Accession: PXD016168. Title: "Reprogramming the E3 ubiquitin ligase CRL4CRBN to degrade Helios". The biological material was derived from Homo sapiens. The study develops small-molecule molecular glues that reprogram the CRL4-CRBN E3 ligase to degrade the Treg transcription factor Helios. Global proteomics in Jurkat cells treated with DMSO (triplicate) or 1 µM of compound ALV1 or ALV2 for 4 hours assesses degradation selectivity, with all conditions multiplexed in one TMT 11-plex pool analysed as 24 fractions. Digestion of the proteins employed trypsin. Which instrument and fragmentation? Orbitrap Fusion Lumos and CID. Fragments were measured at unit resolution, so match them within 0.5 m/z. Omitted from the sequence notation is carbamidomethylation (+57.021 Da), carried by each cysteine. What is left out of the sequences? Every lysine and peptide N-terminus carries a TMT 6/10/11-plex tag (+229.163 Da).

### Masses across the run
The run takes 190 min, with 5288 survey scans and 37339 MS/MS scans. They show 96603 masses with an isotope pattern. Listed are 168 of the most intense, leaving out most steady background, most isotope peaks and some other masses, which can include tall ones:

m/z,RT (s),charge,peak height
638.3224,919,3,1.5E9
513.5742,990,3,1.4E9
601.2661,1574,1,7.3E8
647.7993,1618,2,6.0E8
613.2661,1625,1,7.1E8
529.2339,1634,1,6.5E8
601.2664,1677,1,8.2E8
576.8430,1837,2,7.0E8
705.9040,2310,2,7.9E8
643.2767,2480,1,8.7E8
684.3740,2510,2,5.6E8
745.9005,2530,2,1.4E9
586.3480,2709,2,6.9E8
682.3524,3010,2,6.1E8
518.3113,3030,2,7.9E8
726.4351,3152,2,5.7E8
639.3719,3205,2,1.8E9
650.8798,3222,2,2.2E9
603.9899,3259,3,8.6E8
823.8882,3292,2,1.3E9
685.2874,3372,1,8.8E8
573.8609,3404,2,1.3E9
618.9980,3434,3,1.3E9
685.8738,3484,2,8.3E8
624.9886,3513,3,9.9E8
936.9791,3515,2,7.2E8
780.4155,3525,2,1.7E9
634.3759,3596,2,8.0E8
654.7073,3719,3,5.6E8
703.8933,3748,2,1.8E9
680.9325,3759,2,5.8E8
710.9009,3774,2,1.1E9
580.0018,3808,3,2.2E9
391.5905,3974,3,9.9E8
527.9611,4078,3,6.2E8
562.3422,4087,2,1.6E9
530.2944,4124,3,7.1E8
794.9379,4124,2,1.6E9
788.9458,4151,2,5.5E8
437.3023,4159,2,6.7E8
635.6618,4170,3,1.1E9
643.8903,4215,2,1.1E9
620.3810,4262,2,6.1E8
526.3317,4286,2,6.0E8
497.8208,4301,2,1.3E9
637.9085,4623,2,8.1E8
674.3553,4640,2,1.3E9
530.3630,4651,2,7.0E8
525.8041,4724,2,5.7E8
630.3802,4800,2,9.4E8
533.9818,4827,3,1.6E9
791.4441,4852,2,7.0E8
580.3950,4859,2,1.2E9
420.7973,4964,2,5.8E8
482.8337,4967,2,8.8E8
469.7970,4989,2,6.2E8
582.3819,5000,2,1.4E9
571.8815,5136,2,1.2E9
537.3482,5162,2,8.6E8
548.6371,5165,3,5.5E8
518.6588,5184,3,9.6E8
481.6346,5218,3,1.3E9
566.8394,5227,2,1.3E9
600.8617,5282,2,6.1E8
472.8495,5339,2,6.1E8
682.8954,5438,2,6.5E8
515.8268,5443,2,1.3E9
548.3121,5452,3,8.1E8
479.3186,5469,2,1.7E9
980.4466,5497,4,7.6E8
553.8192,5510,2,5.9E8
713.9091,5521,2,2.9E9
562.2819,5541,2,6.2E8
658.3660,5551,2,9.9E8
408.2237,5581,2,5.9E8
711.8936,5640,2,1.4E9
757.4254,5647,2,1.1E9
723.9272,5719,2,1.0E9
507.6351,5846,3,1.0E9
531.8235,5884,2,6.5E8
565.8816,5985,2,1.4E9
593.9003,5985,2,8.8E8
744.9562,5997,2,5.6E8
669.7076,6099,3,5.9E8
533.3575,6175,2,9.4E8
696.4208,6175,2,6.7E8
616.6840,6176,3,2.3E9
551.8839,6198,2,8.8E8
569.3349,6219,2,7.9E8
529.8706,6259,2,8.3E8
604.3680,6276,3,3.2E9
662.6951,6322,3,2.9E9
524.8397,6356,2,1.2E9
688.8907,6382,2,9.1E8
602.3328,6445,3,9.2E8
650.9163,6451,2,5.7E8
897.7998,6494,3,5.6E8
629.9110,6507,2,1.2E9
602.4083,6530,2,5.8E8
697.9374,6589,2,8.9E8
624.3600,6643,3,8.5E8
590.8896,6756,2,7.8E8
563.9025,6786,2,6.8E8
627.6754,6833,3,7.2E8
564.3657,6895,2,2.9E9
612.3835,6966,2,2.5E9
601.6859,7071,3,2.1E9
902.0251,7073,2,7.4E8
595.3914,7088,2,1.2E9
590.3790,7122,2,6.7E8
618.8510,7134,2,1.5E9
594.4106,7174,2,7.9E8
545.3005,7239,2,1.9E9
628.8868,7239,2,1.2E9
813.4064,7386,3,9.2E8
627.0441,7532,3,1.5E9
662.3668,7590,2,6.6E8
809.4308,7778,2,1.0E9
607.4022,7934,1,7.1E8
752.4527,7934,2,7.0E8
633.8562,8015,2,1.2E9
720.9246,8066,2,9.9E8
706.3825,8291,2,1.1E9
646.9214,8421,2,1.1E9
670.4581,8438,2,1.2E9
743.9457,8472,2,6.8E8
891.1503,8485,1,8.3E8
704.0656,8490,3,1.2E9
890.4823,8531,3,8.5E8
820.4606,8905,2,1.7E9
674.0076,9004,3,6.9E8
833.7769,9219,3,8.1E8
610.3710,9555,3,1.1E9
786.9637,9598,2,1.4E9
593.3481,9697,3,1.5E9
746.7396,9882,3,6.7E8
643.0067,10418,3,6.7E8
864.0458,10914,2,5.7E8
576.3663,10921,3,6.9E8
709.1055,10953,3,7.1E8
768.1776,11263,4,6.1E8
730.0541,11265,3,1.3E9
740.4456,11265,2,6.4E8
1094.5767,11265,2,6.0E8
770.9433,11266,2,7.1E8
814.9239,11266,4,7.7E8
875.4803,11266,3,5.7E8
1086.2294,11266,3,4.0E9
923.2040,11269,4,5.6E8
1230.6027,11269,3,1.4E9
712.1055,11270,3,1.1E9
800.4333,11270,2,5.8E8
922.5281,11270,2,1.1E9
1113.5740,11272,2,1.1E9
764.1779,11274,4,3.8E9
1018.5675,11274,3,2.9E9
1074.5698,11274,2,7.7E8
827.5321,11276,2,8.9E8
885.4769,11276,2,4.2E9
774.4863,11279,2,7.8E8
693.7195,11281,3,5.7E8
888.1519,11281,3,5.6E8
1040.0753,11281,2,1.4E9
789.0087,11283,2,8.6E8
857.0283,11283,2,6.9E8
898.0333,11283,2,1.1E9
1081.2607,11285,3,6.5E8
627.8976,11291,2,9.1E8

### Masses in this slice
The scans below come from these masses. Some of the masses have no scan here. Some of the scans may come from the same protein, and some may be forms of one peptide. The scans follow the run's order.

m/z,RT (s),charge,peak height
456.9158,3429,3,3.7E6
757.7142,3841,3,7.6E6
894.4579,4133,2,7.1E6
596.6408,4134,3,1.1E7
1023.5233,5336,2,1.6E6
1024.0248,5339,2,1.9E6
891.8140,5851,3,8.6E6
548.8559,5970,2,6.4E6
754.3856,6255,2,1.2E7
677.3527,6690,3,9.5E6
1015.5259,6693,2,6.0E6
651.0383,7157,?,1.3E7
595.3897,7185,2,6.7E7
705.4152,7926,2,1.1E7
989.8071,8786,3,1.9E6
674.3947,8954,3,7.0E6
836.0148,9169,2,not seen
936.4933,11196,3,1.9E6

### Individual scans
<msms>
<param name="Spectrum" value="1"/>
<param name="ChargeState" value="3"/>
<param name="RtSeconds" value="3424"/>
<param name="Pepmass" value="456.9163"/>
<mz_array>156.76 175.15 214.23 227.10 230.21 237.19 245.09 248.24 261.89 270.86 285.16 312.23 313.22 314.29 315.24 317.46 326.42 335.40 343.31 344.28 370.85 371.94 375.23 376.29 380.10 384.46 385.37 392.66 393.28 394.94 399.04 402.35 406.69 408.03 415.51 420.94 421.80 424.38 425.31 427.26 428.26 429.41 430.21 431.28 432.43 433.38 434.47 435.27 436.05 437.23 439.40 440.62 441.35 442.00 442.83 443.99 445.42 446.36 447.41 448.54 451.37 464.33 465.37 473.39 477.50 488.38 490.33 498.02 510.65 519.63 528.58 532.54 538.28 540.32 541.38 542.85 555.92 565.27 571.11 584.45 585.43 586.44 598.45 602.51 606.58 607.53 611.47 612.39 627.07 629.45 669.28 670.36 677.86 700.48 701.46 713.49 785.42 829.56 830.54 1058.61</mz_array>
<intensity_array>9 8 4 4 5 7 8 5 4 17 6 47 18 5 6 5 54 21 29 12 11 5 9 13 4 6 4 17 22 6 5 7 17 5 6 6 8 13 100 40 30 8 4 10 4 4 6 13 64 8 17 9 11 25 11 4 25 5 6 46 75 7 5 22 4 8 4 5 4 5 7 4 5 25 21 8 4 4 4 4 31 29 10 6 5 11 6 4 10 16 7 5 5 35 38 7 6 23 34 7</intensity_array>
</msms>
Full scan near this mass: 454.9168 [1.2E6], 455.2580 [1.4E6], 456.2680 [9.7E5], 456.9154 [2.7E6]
What each peak is: 175.15 y1 +R | 312.23 y2 +H | 156.76 y2²⁺ | 427.26 y3 +D | 540.32 y4 +L | 270.86 y4²⁺ | 669.28 y5 +E | 335.40 y5²⁺ | 392.66 y6²⁺ +D | 343.31 b1 +L | 585.43 b3 +LE | 700.48 b4 +D | 829.56 b5 +E
Possible peptides:
  LLEDELDHR	98%
Source protein: Zinc finger C3HC-type protein 1 (ZC3HC1, Q86WB0)

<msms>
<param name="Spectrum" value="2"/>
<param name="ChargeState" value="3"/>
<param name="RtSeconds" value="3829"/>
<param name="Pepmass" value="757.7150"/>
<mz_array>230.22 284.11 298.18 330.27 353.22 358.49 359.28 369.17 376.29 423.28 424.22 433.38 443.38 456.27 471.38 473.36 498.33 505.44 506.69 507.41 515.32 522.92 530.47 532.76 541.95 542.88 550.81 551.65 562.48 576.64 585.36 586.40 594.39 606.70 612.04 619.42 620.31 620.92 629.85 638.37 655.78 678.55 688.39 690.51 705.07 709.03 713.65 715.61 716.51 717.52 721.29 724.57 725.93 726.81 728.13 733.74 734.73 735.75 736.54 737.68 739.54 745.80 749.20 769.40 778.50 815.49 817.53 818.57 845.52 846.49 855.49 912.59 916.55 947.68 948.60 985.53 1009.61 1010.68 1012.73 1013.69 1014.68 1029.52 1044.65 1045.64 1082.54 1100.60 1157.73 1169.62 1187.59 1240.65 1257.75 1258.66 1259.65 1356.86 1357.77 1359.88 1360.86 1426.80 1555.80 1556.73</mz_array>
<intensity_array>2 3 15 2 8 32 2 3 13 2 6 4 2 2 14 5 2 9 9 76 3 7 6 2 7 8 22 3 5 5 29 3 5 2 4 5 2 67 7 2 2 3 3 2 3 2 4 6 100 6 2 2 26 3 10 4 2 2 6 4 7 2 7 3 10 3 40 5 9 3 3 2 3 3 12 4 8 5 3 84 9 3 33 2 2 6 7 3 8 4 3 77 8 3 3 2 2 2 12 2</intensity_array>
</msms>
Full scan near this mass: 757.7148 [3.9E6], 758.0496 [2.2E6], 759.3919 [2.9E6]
What each peak is: 376.29 y1 +K | 562.48 y2 +W | 619.42 y3 +G | 716.51 y4 +P | 845.52 y5 +E | 423.28 y5²⁺ | 916.55 y6 +A | 1013.69 y7 +P | 507.41 y7²⁺ | 728.13 y12²⁺ | 473.36 b2 +EN | 530.47 b3 +G | 688.39 b5 +GT | 817.53 b6 +E | 1029.52 b8 +PD | 1100.60 b9 +A | 550.81 b9²⁺ | 1187.59 b10 +S | 594.39 b10²⁺ | 1258.66 b11 +A | 629.85 b11²⁺ | 678.55 b12²⁺ +P | 1426.80 b13 +A | 1555.80 b14 +E | 778.50 b14²⁺ | 855.49 b16²⁺ +PG | 456.27 b2-NH3 | 1082.54 b9-H2O | 1169.62 b10-H2O | 585.36 b10-H2O²⁺ | 1240.65 b11-H2O | 620.92 b11-H2O²⁺ | 620.31 y3 13C | 717.52 y4 13C | 818.57 b6 13C | 1014.68 y7 13C | 1259.65 b11 13C | 1556.73 b14 13C
Possible peptides:
  ENGGTEPDASAPAEPGWK	99%
Source protein: Zinc finger C3HC-type protein 1 (ZC3HC1, Q86WB0)

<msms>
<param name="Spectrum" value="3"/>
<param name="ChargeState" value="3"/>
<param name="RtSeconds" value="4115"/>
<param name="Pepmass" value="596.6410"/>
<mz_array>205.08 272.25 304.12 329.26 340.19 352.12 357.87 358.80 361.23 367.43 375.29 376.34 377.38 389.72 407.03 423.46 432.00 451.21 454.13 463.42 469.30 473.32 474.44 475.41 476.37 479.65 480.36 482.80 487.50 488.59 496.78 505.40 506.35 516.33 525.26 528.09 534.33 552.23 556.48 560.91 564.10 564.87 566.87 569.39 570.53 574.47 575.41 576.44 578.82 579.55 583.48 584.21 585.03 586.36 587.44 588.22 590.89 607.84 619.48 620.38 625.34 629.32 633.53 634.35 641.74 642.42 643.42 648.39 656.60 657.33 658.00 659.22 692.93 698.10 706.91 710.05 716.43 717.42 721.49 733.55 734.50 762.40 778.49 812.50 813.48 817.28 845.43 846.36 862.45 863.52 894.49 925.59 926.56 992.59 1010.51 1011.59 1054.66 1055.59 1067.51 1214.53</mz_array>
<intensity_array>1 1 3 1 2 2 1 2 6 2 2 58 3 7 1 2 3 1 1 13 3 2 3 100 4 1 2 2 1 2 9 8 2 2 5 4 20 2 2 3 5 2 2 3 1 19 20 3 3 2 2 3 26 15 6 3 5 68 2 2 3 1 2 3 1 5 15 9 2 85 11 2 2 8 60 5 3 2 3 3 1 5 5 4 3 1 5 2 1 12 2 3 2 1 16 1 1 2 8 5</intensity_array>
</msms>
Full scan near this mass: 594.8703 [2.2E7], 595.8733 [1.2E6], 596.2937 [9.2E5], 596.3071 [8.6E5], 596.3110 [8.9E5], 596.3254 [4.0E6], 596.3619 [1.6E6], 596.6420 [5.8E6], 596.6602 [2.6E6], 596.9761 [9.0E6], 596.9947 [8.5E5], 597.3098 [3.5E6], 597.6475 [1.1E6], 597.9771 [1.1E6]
What each peak is: 376.34 y1 +K | 475.41 y2 +V | 574.47 y3 +V | 721.49 y4 +M(ox) | 778.49 y5 +G | 389.72 y5²⁺ | 925.59 y6 +F | 463.42 y6²⁺ | 473.32 b2 +QD | 762.40 b4 +CE | 863.52 b5 +T | 1010.51 b6 +F | 1067.51 b7 +G | 534.33 b7²⁺ | 1214.53 b8 +M(ox) | 607.84 b8²⁺ | 657.33 b9²⁺ +V | 706.91 b10²⁺ +V | 845.43 b5-H2O | 496.78 b6-H2O²⁺ | 648.39 b9-H2O²⁺ | 377.38 y1 13C | 476.37 y2 13C | 926.56 y6 13C | 1011.59 b6 13C
Possible peptides:
  QDCETFGM(ox)VVK	99%
Source protein: Periphilin-1 (PPHLN1, Q8NEY8)

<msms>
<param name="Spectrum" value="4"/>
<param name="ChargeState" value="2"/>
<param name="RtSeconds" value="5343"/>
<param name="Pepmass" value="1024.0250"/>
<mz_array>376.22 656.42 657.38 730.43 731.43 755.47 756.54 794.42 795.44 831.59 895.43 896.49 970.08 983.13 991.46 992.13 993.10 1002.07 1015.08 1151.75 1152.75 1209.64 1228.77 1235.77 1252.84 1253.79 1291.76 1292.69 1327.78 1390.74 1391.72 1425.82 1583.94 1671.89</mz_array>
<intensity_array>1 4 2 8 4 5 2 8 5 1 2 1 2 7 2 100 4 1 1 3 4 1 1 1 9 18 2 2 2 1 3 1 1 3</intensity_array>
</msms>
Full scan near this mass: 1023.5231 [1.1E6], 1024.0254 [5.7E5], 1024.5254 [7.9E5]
What each peak is: 656.42 y6 | 755.47 y7 +V | 1151.75 y11 | 1252.84 y12 +T | 794.42 b6 | 895.43 b7 +T | 1291.76 b11 | 1390.74 b12 +V | 657.38 y6 13C | 756.54 y7 13C | 795.44 b6 13C
Possible peptides:
  SM(ox)GTGDTPGLEVPSSPLR picked at isotope +1	90%
Source protein: Zinc finger C3HC-type protein 1 (ZC3HC1, Q86WB0)

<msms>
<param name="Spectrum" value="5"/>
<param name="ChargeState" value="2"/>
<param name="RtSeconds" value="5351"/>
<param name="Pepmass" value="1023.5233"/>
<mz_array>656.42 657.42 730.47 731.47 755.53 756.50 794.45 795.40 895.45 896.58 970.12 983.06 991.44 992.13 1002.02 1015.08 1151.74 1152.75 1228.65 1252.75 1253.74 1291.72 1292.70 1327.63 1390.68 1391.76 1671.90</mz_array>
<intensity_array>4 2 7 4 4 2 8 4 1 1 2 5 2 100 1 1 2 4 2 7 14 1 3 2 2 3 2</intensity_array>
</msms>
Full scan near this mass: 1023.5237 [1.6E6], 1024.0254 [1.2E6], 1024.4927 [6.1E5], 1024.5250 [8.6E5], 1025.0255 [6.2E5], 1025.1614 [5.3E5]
What each peak is: 656.42 y6 | 755.53 y7 +V | 1151.74 y11 | 1252.75 y12 +T | 794.45 b6 | 895.45 b7 +T | 1291.72 b11 | 1390.68 b12 +V | 657.42 y6 13C | 756.50 y7 13C | 795.40 b6 13C
Possible peptides:
  SM(ox)GTGDTPGLEVPSSPLR	90%
Source protein: Zinc finger C3HC-type protein 1 (ZC3HC1, Q86WB0)

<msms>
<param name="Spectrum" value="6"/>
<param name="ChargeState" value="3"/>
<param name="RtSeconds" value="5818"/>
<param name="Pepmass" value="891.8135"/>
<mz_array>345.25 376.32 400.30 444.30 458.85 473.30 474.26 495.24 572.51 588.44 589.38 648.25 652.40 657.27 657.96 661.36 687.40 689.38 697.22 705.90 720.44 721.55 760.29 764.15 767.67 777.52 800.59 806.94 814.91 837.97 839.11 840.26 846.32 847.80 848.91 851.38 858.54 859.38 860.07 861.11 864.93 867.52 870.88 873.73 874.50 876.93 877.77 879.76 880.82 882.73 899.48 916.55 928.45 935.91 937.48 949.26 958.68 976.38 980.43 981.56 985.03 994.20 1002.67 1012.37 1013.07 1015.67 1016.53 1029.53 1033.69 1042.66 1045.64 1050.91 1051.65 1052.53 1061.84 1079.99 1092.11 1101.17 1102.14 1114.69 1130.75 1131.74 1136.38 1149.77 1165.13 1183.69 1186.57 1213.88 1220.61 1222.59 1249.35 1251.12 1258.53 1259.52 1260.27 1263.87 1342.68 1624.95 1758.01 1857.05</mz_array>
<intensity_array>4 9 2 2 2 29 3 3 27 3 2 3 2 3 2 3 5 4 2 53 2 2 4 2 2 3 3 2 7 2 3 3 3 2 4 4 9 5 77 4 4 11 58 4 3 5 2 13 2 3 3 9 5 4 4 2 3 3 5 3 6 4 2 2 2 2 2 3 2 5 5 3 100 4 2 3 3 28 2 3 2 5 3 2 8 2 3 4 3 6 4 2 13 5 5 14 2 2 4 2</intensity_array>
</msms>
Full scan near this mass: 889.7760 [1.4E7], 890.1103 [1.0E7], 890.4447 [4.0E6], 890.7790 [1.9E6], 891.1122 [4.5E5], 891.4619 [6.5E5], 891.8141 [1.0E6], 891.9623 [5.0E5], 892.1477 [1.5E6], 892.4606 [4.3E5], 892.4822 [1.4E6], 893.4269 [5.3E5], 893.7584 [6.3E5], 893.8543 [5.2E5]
What each peak is: 376.32 y1 +K | 473.30 y2 +P | 572.51 y3 +V | 687.40 y4 +D | 800.59 y5 +L | 958.68 y7 +GT | 1045.64 y8 +S | 1263.87 y10 +FA | 1758.01 y15 | 879.76 y15²⁺ | 1114.69 y20²⁺ | 1165.13 y21²⁺ +T | 345.25 b1 +D | 689.38 b5 | 916.55 b7 +AR | 705.90 b12²⁺ | 814.91 b14²⁺ +FA | 858.54 b15²⁺ +S | 937.48 b17²⁺ +GT | 994.20 b18²⁺ +L | 1051.65 b19²⁺ +D | 1101.17 b20²⁺ +V | 899.48 b7-NH3 | 870.88 y15-H2O²⁺ or y15-NH3²⁺ | 474.26 y2 13C
Possible peptides:
  DTSGVARPPGQDFASGTLDVPK	99%
Source protein: WD repeat-containing protein 25 (WDR25, Q64LD2)

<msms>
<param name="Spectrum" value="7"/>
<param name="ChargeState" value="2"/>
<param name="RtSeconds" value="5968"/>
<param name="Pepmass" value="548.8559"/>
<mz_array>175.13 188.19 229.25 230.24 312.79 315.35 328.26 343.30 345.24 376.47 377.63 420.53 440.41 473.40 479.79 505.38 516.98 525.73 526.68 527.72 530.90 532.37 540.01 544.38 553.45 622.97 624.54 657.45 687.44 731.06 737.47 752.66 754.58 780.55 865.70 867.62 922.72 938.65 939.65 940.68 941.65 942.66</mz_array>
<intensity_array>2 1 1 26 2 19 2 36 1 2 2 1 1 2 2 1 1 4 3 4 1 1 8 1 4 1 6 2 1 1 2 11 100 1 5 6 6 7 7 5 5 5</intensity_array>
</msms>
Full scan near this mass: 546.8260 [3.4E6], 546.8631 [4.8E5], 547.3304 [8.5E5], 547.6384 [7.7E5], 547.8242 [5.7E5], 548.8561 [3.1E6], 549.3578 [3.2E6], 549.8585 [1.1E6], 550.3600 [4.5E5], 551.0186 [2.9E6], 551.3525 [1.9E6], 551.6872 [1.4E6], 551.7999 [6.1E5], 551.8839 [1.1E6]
What each peak is: 754.58 y7 | 343.30 b1 +L | 553.45 b3 +PL | 624.54 b4 +A | 752.66 b5 +Q | 865.70 b6 +L | 922.72 b7 +G | 315.35 a1 | 540.01 prec-H2O²⁺
Possible peptides:
  LPLAQLGR	99%
Source protein: WD repeat-containing protein 25 (WDR25, Q64LD2)

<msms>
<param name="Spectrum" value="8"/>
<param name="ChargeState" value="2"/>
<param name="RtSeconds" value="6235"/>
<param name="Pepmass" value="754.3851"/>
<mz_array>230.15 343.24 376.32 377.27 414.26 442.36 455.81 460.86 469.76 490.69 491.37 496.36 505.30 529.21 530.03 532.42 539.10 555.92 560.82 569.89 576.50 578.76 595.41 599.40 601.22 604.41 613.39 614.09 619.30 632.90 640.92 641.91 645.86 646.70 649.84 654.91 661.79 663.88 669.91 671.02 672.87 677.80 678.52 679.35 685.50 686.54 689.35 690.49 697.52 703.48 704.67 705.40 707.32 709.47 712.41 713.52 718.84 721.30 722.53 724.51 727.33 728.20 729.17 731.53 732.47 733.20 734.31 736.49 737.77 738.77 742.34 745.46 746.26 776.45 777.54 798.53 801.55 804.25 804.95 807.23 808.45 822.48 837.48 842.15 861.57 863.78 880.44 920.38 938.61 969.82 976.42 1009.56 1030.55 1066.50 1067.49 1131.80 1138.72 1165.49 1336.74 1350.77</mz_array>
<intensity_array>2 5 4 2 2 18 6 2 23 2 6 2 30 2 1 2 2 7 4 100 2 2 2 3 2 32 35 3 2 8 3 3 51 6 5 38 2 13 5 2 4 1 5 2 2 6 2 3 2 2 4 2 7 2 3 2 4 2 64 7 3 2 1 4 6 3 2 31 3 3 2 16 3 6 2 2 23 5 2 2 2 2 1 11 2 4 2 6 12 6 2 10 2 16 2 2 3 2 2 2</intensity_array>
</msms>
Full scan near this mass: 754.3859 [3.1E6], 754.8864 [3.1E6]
What each peak is: 707.32 y6 | 822.48 y7 +D | 1066.50 y9 +PF | 1165.49 y10 +V | 343.24 b1 +L | 442.36 b2 +V | 686.54 b4 +PF | 801.55 b5 +D | 938.61 b6 +H | 469.76 b6²⁺ | 1009.56 b7 +A | 505.30 b7²⁺ | 1138.72 b8 +E | 569.89 b8²⁺ | 613.39 b9²⁺ +S | 663.88 b10²⁺ +T | 604.41 b9-H2O²⁺ | 654.91 b10-H2O²⁺ | 745.46 prec-H2O²⁺ | 1067.49 y9 13C
Possible peptides:
  LVPFDHAESTY	99%
Source protein: 6-phosphogluconolactonase (PGLS, O95336)

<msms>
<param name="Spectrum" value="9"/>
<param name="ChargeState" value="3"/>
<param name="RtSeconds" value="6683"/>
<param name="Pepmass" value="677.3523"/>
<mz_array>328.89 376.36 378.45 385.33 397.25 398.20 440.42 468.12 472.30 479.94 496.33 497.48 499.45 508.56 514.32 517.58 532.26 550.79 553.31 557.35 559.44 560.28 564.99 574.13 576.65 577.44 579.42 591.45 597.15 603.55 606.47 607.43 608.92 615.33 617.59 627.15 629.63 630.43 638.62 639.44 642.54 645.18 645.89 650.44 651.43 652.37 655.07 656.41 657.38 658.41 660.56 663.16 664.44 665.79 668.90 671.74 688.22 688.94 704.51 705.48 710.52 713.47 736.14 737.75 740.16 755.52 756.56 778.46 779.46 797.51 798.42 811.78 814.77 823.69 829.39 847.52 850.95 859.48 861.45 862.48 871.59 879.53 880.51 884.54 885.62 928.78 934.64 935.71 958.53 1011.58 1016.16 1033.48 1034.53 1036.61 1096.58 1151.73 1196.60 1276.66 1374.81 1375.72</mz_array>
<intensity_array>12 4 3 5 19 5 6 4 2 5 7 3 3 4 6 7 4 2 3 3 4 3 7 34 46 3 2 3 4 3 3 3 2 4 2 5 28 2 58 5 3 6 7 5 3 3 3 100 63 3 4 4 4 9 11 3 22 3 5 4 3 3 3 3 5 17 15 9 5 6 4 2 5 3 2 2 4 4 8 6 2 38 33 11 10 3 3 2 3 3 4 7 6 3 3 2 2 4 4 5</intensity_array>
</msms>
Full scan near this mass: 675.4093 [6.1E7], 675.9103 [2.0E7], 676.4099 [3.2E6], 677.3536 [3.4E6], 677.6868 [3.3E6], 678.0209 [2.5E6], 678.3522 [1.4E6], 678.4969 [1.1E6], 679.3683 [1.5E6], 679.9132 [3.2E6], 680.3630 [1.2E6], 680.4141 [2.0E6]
Compared with scan 5, the neutral mass is about 16.00 Da lighter. Shared peaks include scan 5's y6, y7 and y11. Moved by the same mass: scan 5's b6 to 778.46, b7 to 879.53, b12 to 1374.81.
What each peak is: 385.33 y3 +PLR | 472.30 y4 +S | 559.44 y5 +S | 656.41 y6 +P | 328.89 y6²⁺ | 755.52 y7 +V | 884.54 y8 +E | 499.45 y9²⁺ +L | 1151.73 y11 +PG | 576.65 y11²⁺ | 606.47 b4 | 778.46 b6 +GD | 879.53 b7 +T | 1033.48 b9 +PG | 574.13 b10²⁺ +L | 638.62 b11²⁺ +E | 1374.81 b12 +V | 688.22 b12²⁺ | 861.45 b7-H2O | 958.53 b8-H2O | 629.63 b11-H2O²⁺ | 779.46 b6 13C
Possible peptides:
  SMGTGDTPGLEVPSSPLR	99%
Source protein: Zinc finger C3HC-type protein 1 (ZC3HC1, Q86WB0)

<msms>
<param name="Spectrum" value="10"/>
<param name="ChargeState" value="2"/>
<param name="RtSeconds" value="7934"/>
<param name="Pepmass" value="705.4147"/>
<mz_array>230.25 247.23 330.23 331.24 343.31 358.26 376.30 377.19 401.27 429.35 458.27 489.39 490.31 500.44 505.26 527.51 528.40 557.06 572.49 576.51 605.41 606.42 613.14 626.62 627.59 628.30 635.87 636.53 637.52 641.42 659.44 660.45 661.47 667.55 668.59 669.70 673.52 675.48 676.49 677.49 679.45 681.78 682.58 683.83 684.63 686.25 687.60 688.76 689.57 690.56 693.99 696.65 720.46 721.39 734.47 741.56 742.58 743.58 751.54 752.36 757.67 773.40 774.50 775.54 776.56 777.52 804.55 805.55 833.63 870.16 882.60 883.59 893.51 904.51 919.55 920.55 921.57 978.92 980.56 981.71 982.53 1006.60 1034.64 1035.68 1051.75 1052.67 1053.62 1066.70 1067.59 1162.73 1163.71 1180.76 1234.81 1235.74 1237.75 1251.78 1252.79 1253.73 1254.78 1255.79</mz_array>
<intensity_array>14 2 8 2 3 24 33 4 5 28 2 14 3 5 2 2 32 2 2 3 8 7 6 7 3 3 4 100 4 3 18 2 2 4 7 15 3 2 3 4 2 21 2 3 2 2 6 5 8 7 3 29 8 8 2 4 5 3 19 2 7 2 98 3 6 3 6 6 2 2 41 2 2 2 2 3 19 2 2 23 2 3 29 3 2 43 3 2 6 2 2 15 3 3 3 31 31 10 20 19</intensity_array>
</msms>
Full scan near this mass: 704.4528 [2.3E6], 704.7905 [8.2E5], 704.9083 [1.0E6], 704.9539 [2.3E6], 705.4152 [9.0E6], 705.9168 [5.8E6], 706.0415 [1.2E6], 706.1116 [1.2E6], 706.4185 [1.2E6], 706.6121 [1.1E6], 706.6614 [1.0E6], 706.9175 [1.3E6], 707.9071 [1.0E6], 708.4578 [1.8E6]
What each peak is: 376.30 y1 +K | 489.39 y2 +I | 636.53 y3 +F | 751.54 y4 +D | 882.60 y5 +M | 981.71 y6 +V | 1052.67 y7 +A | 358.26 b1 +Q | 429.35 b2 +A | 528.40 b3 +V | 659.44 b4 +M | 774.50 b5 +D | 921.57 b6 +F | 1034.64 b7 +I | 641.42 b4-H2O | 904.51 b6-NH3 | 330.23 a1 | 401.27 a2 | 500.44 a3 | 1006.60 a7 | 696.65 prec-H2O²⁺ | 377.19 y1 13C | 490.31 y2 13C | 637.52 y3 13C | 660.45 b4 13C | 752.36 y4 13C | 775.54 b5 13C | 883.59 y5 13C | 982.53 y6 13C | 1053.62 y7 13C
Possible peptides:
  QAVMDFIK	99%
Source protein: DNA polymerase kappa (POLK, Q9UBT6)

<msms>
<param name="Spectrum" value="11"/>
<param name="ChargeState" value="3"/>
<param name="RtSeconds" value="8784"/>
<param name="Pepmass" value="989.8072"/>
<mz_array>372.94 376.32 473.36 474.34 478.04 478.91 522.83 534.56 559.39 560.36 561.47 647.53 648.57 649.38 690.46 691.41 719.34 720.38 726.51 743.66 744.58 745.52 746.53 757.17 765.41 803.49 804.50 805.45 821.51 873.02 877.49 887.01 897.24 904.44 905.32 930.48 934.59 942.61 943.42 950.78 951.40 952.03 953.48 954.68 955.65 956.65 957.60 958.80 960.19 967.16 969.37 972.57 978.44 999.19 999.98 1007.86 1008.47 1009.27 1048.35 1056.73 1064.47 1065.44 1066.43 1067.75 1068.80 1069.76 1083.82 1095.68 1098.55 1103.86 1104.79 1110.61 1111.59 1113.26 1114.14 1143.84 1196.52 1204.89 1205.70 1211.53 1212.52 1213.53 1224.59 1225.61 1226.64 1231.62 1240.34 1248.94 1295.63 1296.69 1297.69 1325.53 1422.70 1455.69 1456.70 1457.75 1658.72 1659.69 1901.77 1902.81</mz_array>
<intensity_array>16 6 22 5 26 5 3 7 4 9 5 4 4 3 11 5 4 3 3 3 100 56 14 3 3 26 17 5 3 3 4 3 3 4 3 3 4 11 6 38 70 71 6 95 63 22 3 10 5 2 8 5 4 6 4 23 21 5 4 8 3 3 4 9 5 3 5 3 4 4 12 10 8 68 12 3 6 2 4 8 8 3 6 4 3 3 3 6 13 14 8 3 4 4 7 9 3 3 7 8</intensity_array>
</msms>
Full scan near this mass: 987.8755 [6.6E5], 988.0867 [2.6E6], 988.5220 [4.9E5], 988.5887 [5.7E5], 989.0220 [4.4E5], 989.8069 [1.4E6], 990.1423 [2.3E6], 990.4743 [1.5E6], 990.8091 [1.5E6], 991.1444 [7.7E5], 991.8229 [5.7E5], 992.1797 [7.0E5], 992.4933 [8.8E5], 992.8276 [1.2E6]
What each peak is: 376.32 y1 +K | 473.36 y2 +P | 560.36 y3 +S | 647.53 y4 +S | 744.58 y5 +P | 372.94 y5²⁺ | 954.68 y7 +PL | 478.04 y7²⁺ | 1067.75 y8 +L | 534.56 y8²⁺ | 757.17 y12²⁺ | 690.46 b4 | 803.49 b5 +I | 1110.61 b7 +FC | 1224.59 b8 +N | 1295.63 b9 +A | 1455.69 b10 +C | 950.78 b14²⁺ | 1007.86 b15²⁺ +L | 1296.69 b21²⁺ | 726.51 y5-H2O | 877.49 b13-H2O²⁺ | 474.34 y2 13C | 691.41 b4 13C | 745.52 y5 13C | 804.50 b5 13C | 955.65 y7 13C | 1068.80 y8 13C | 1111.59 b7 13C | 1225.61 b8 13C
Possible peptides:
  NCGEIFCNACSDNELPLPSSPK	99%
Source protein: RUN and FYVE domain-containing protein 2 (RUFY2, Q8WXA3)

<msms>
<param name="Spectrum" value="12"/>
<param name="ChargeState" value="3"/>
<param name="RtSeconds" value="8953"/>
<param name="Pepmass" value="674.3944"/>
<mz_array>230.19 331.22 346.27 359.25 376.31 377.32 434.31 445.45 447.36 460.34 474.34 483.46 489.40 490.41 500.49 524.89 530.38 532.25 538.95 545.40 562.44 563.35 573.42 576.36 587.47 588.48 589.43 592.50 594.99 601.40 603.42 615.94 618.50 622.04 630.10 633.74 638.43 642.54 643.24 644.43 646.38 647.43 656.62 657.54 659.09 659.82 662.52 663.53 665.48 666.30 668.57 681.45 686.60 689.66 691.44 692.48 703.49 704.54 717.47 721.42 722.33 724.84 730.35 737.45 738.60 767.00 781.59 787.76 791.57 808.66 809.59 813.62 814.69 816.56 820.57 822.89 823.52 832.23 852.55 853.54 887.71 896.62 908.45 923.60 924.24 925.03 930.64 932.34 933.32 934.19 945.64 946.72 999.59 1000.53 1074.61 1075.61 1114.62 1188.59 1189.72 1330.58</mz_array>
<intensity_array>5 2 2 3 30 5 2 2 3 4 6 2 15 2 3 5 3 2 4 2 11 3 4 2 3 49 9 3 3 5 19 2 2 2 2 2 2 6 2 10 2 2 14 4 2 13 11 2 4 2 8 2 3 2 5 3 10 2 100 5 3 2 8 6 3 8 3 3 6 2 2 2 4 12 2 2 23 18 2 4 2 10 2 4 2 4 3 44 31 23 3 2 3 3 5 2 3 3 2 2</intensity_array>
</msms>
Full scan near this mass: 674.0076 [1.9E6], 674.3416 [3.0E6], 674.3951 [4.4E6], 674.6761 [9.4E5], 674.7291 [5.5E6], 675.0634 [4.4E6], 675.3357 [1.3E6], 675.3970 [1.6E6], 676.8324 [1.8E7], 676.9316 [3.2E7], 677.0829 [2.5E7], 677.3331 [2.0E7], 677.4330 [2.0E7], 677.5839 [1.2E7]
What each peak is: 376.31 y1 +K | 489.40 y2 +L | 588.48 y3 +V | 703.49 y4 +D | 816.56 y5 +L | 945.64 y6 +E | 1074.61 y7 +E | 689.66 y9²⁺ +FR | 781.59 y11²⁺ +LA | 832.23 y12²⁺ +T | 460.34 b2 +ET | 573.42 b3 +L | 644.43 b4 +A | 791.57 b5 +F | 474.34 b6²⁺ +R | 538.95 b7²⁺ +E | 603.42 b8²⁺ +E | 659.82 b9²⁺ +L | 717.47 b10²⁺ +D | 767.00 b11²⁺ +V | 545.40 a3 | 668.57 prec-H2O³⁺ | 377.32 y1 13C | 490.41 y2 13C | 589.43 y3 13C | 704.54 y4 13C | 946.72 y6 13C | 1075.61 y7 13C
Possible peptides:
  ETLAFREELDVLK	99%
Source protein: Trafficking protein particle complex subunit 6A (TRAPPC6A, O75865)

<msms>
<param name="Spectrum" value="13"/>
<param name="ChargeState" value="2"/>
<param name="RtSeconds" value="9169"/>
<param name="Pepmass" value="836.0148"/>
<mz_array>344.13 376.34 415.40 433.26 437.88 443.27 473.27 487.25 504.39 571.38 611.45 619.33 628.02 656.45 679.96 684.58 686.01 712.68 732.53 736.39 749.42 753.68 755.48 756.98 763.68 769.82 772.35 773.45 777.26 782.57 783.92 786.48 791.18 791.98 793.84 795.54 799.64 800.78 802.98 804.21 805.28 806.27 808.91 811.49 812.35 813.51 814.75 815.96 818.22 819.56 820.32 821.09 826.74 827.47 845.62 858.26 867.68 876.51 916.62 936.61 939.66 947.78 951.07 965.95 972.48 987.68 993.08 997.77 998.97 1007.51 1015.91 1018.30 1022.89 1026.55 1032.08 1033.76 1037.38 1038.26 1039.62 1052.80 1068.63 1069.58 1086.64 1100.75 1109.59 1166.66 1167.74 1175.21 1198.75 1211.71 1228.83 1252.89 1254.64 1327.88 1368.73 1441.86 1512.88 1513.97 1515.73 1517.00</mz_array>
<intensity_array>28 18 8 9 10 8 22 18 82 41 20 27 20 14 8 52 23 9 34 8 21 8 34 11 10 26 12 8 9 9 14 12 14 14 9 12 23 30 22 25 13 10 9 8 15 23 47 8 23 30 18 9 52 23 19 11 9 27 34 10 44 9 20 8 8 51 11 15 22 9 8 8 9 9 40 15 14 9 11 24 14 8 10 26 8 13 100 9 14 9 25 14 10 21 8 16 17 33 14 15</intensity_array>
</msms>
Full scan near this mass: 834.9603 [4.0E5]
What each peak is: 376.34 y1 +K | 504.39 y2 +Q | 619.33 y3 +D | 732.53 y4 +L | 845.62 y5 +I | 916.62 y6 +A | 987.68 y7 +A | 1100.75 y8 +I | 1228.83 y9 +Q | 1327.88 y10 +V | 344.13 b1 +N | 443.27 b2 +V | 571.38 b3 +Q | 684.58 b4 +I | 755.48 b5 +A | 939.66 b7 +AI | 1052.80 b8 +L | 1167.74 b9 +D | 415.40 a2 | 656.45 a4
Possible peptides:
  NVQIAAILDQK	99%
Source protein: RUN and FYVE domain-containing protein 2 (RUFY2, Q8WXA3)

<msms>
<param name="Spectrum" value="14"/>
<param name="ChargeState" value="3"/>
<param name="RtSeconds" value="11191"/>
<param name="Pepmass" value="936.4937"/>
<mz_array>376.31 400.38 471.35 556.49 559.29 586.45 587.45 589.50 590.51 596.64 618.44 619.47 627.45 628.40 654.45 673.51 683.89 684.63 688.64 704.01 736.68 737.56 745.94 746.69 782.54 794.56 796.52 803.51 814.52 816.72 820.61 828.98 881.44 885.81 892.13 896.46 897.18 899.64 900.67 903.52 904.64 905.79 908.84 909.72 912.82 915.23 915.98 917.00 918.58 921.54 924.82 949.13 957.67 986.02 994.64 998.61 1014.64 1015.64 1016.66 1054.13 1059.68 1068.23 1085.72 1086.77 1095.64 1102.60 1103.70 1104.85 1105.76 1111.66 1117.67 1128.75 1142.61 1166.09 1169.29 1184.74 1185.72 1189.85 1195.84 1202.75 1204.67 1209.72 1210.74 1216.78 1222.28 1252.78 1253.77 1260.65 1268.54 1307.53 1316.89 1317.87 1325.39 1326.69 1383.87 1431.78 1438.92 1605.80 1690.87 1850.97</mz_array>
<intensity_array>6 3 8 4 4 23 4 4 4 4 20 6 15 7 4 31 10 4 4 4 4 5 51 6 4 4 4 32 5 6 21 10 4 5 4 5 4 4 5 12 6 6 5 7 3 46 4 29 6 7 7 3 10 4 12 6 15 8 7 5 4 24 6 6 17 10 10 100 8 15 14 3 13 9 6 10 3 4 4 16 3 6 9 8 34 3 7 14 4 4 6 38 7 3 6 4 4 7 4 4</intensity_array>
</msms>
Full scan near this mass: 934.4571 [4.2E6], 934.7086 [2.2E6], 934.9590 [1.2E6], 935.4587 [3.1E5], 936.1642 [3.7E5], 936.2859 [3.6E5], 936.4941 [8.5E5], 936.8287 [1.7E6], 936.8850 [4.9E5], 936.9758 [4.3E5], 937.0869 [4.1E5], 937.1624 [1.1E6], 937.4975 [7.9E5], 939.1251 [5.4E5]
What each peak is: 376.31 y1 +K | 586.45 y3 +PL | 673.51 y4 +S | 820.61 y5 +F | 957.67 y6 +H | 1117.67 y7 +C | 745.94 y10²⁺ +NCV | 1605.80 y11 +N(deam) | 896.46 y13²⁺ +SV | 1095.64 y17²⁺ | 1169.29 y18²⁺ +F | 1204.67 y19²⁺ +A | 400.38 b2 +GI | 471.35 b3 +A | 618.44 b4 +F | 903.52 b7 +PTS | 1103.70 b9 +IS | 1202.75 b10 +V | 1317.87 b11 +N(deam) | 1431.78 b12 +N | 796.52 b13²⁺ +C | 1690.87 b14 +V | 1850.97 b15 +C | 994.64 b16²⁺ +H | 1068.23 b17²⁺ +F | 1111.66 b18²⁺ +S | 998.61 b8-H2O | 1085.72 b9-H2O | 1184.74 b10-H2O | 917.00 b15-H2O²⁺ | 1102.60 b18-H2O²⁺ | 587.45 y3 13C | 619.47 b4 13C | 904.64 b7 13C | 1185.72 b10-H2O 13C
Possible peptides:
  GIAFPTSISVN(deam)NCVCHFSPLK	80%
  GIAFPTSISVNN(deam)CVCHFSPLK	15%
Too few site-determining ions to place the modification firmly.
Source protein: Proliferation-associated protein 2G4 (PA2G4, Q9UQ80)

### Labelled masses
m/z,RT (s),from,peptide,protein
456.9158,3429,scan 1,LLEDELDHR,ZC3HC1
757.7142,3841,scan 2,ENGGTEPDASAPAEPGWK,ZC3HC1
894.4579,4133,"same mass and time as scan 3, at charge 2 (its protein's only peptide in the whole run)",QDCETFGM(ox)VVK,PPHLN1 (rests on one peptide)
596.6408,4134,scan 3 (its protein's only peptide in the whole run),QDCETFGM(ox)VVK,PPHLN1 (rests on one peptide)
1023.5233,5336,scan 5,SM(ox)GTGDTPGLEVPSSPLR,ZC3HC1
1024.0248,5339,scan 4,SM(ox)GTGDTPGLEVPSSPLR picked at isotope +1,ZC3HC1
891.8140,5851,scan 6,DTSGVARPPGQDFASGTLDVPK,WDR25
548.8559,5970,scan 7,LPLAQLGR,WDR25
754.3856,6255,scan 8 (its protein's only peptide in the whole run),LVPFDHAESTY,PGLS (rests on one peptide)
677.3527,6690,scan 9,SMGTGDTPGLEVPSSPLR,ZC3HC1
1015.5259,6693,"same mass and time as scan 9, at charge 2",SMGTGDTPGLEVPSSPLR,ZC3HC1
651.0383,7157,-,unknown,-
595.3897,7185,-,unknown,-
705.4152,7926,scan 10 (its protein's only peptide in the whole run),QAVMDFIK,POLK (rests on one peptide)
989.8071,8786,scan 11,NCGEIFCNACSDNELPLPSSPK,RUFY2
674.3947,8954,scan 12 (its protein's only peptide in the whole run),ETLAFREELDVLK,TRAPPC6A (rests on one peptide)
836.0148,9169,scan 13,NVQIAAILDQK,RUFY2
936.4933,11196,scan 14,GIAFPTSISVN(deam)NCVCHFSPLK (site uncertain),PA2G4

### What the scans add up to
- Scans 1, 2, 4, 5 and 9: 3 peptides of Zinc finger C3HC-type protein 1 (ZC3HC1, Q86WB0). These scans cover residues 220-228, 381-398 and 442-459 of its 502 residues.
- Scans 6 and 7: 2 peptides of WD repeat-containing protein 25 (WDR25, Q64LD2). These scans cover residues 38-59 and 78-85 of its 544 residues.
- Scans 11 and 13: 2 peptides of RUN and FYVE domain-containing protein 2 (RUFY2, Q8WXA3). These scans cover residues 196-206 and 564-585 of its 606 residues.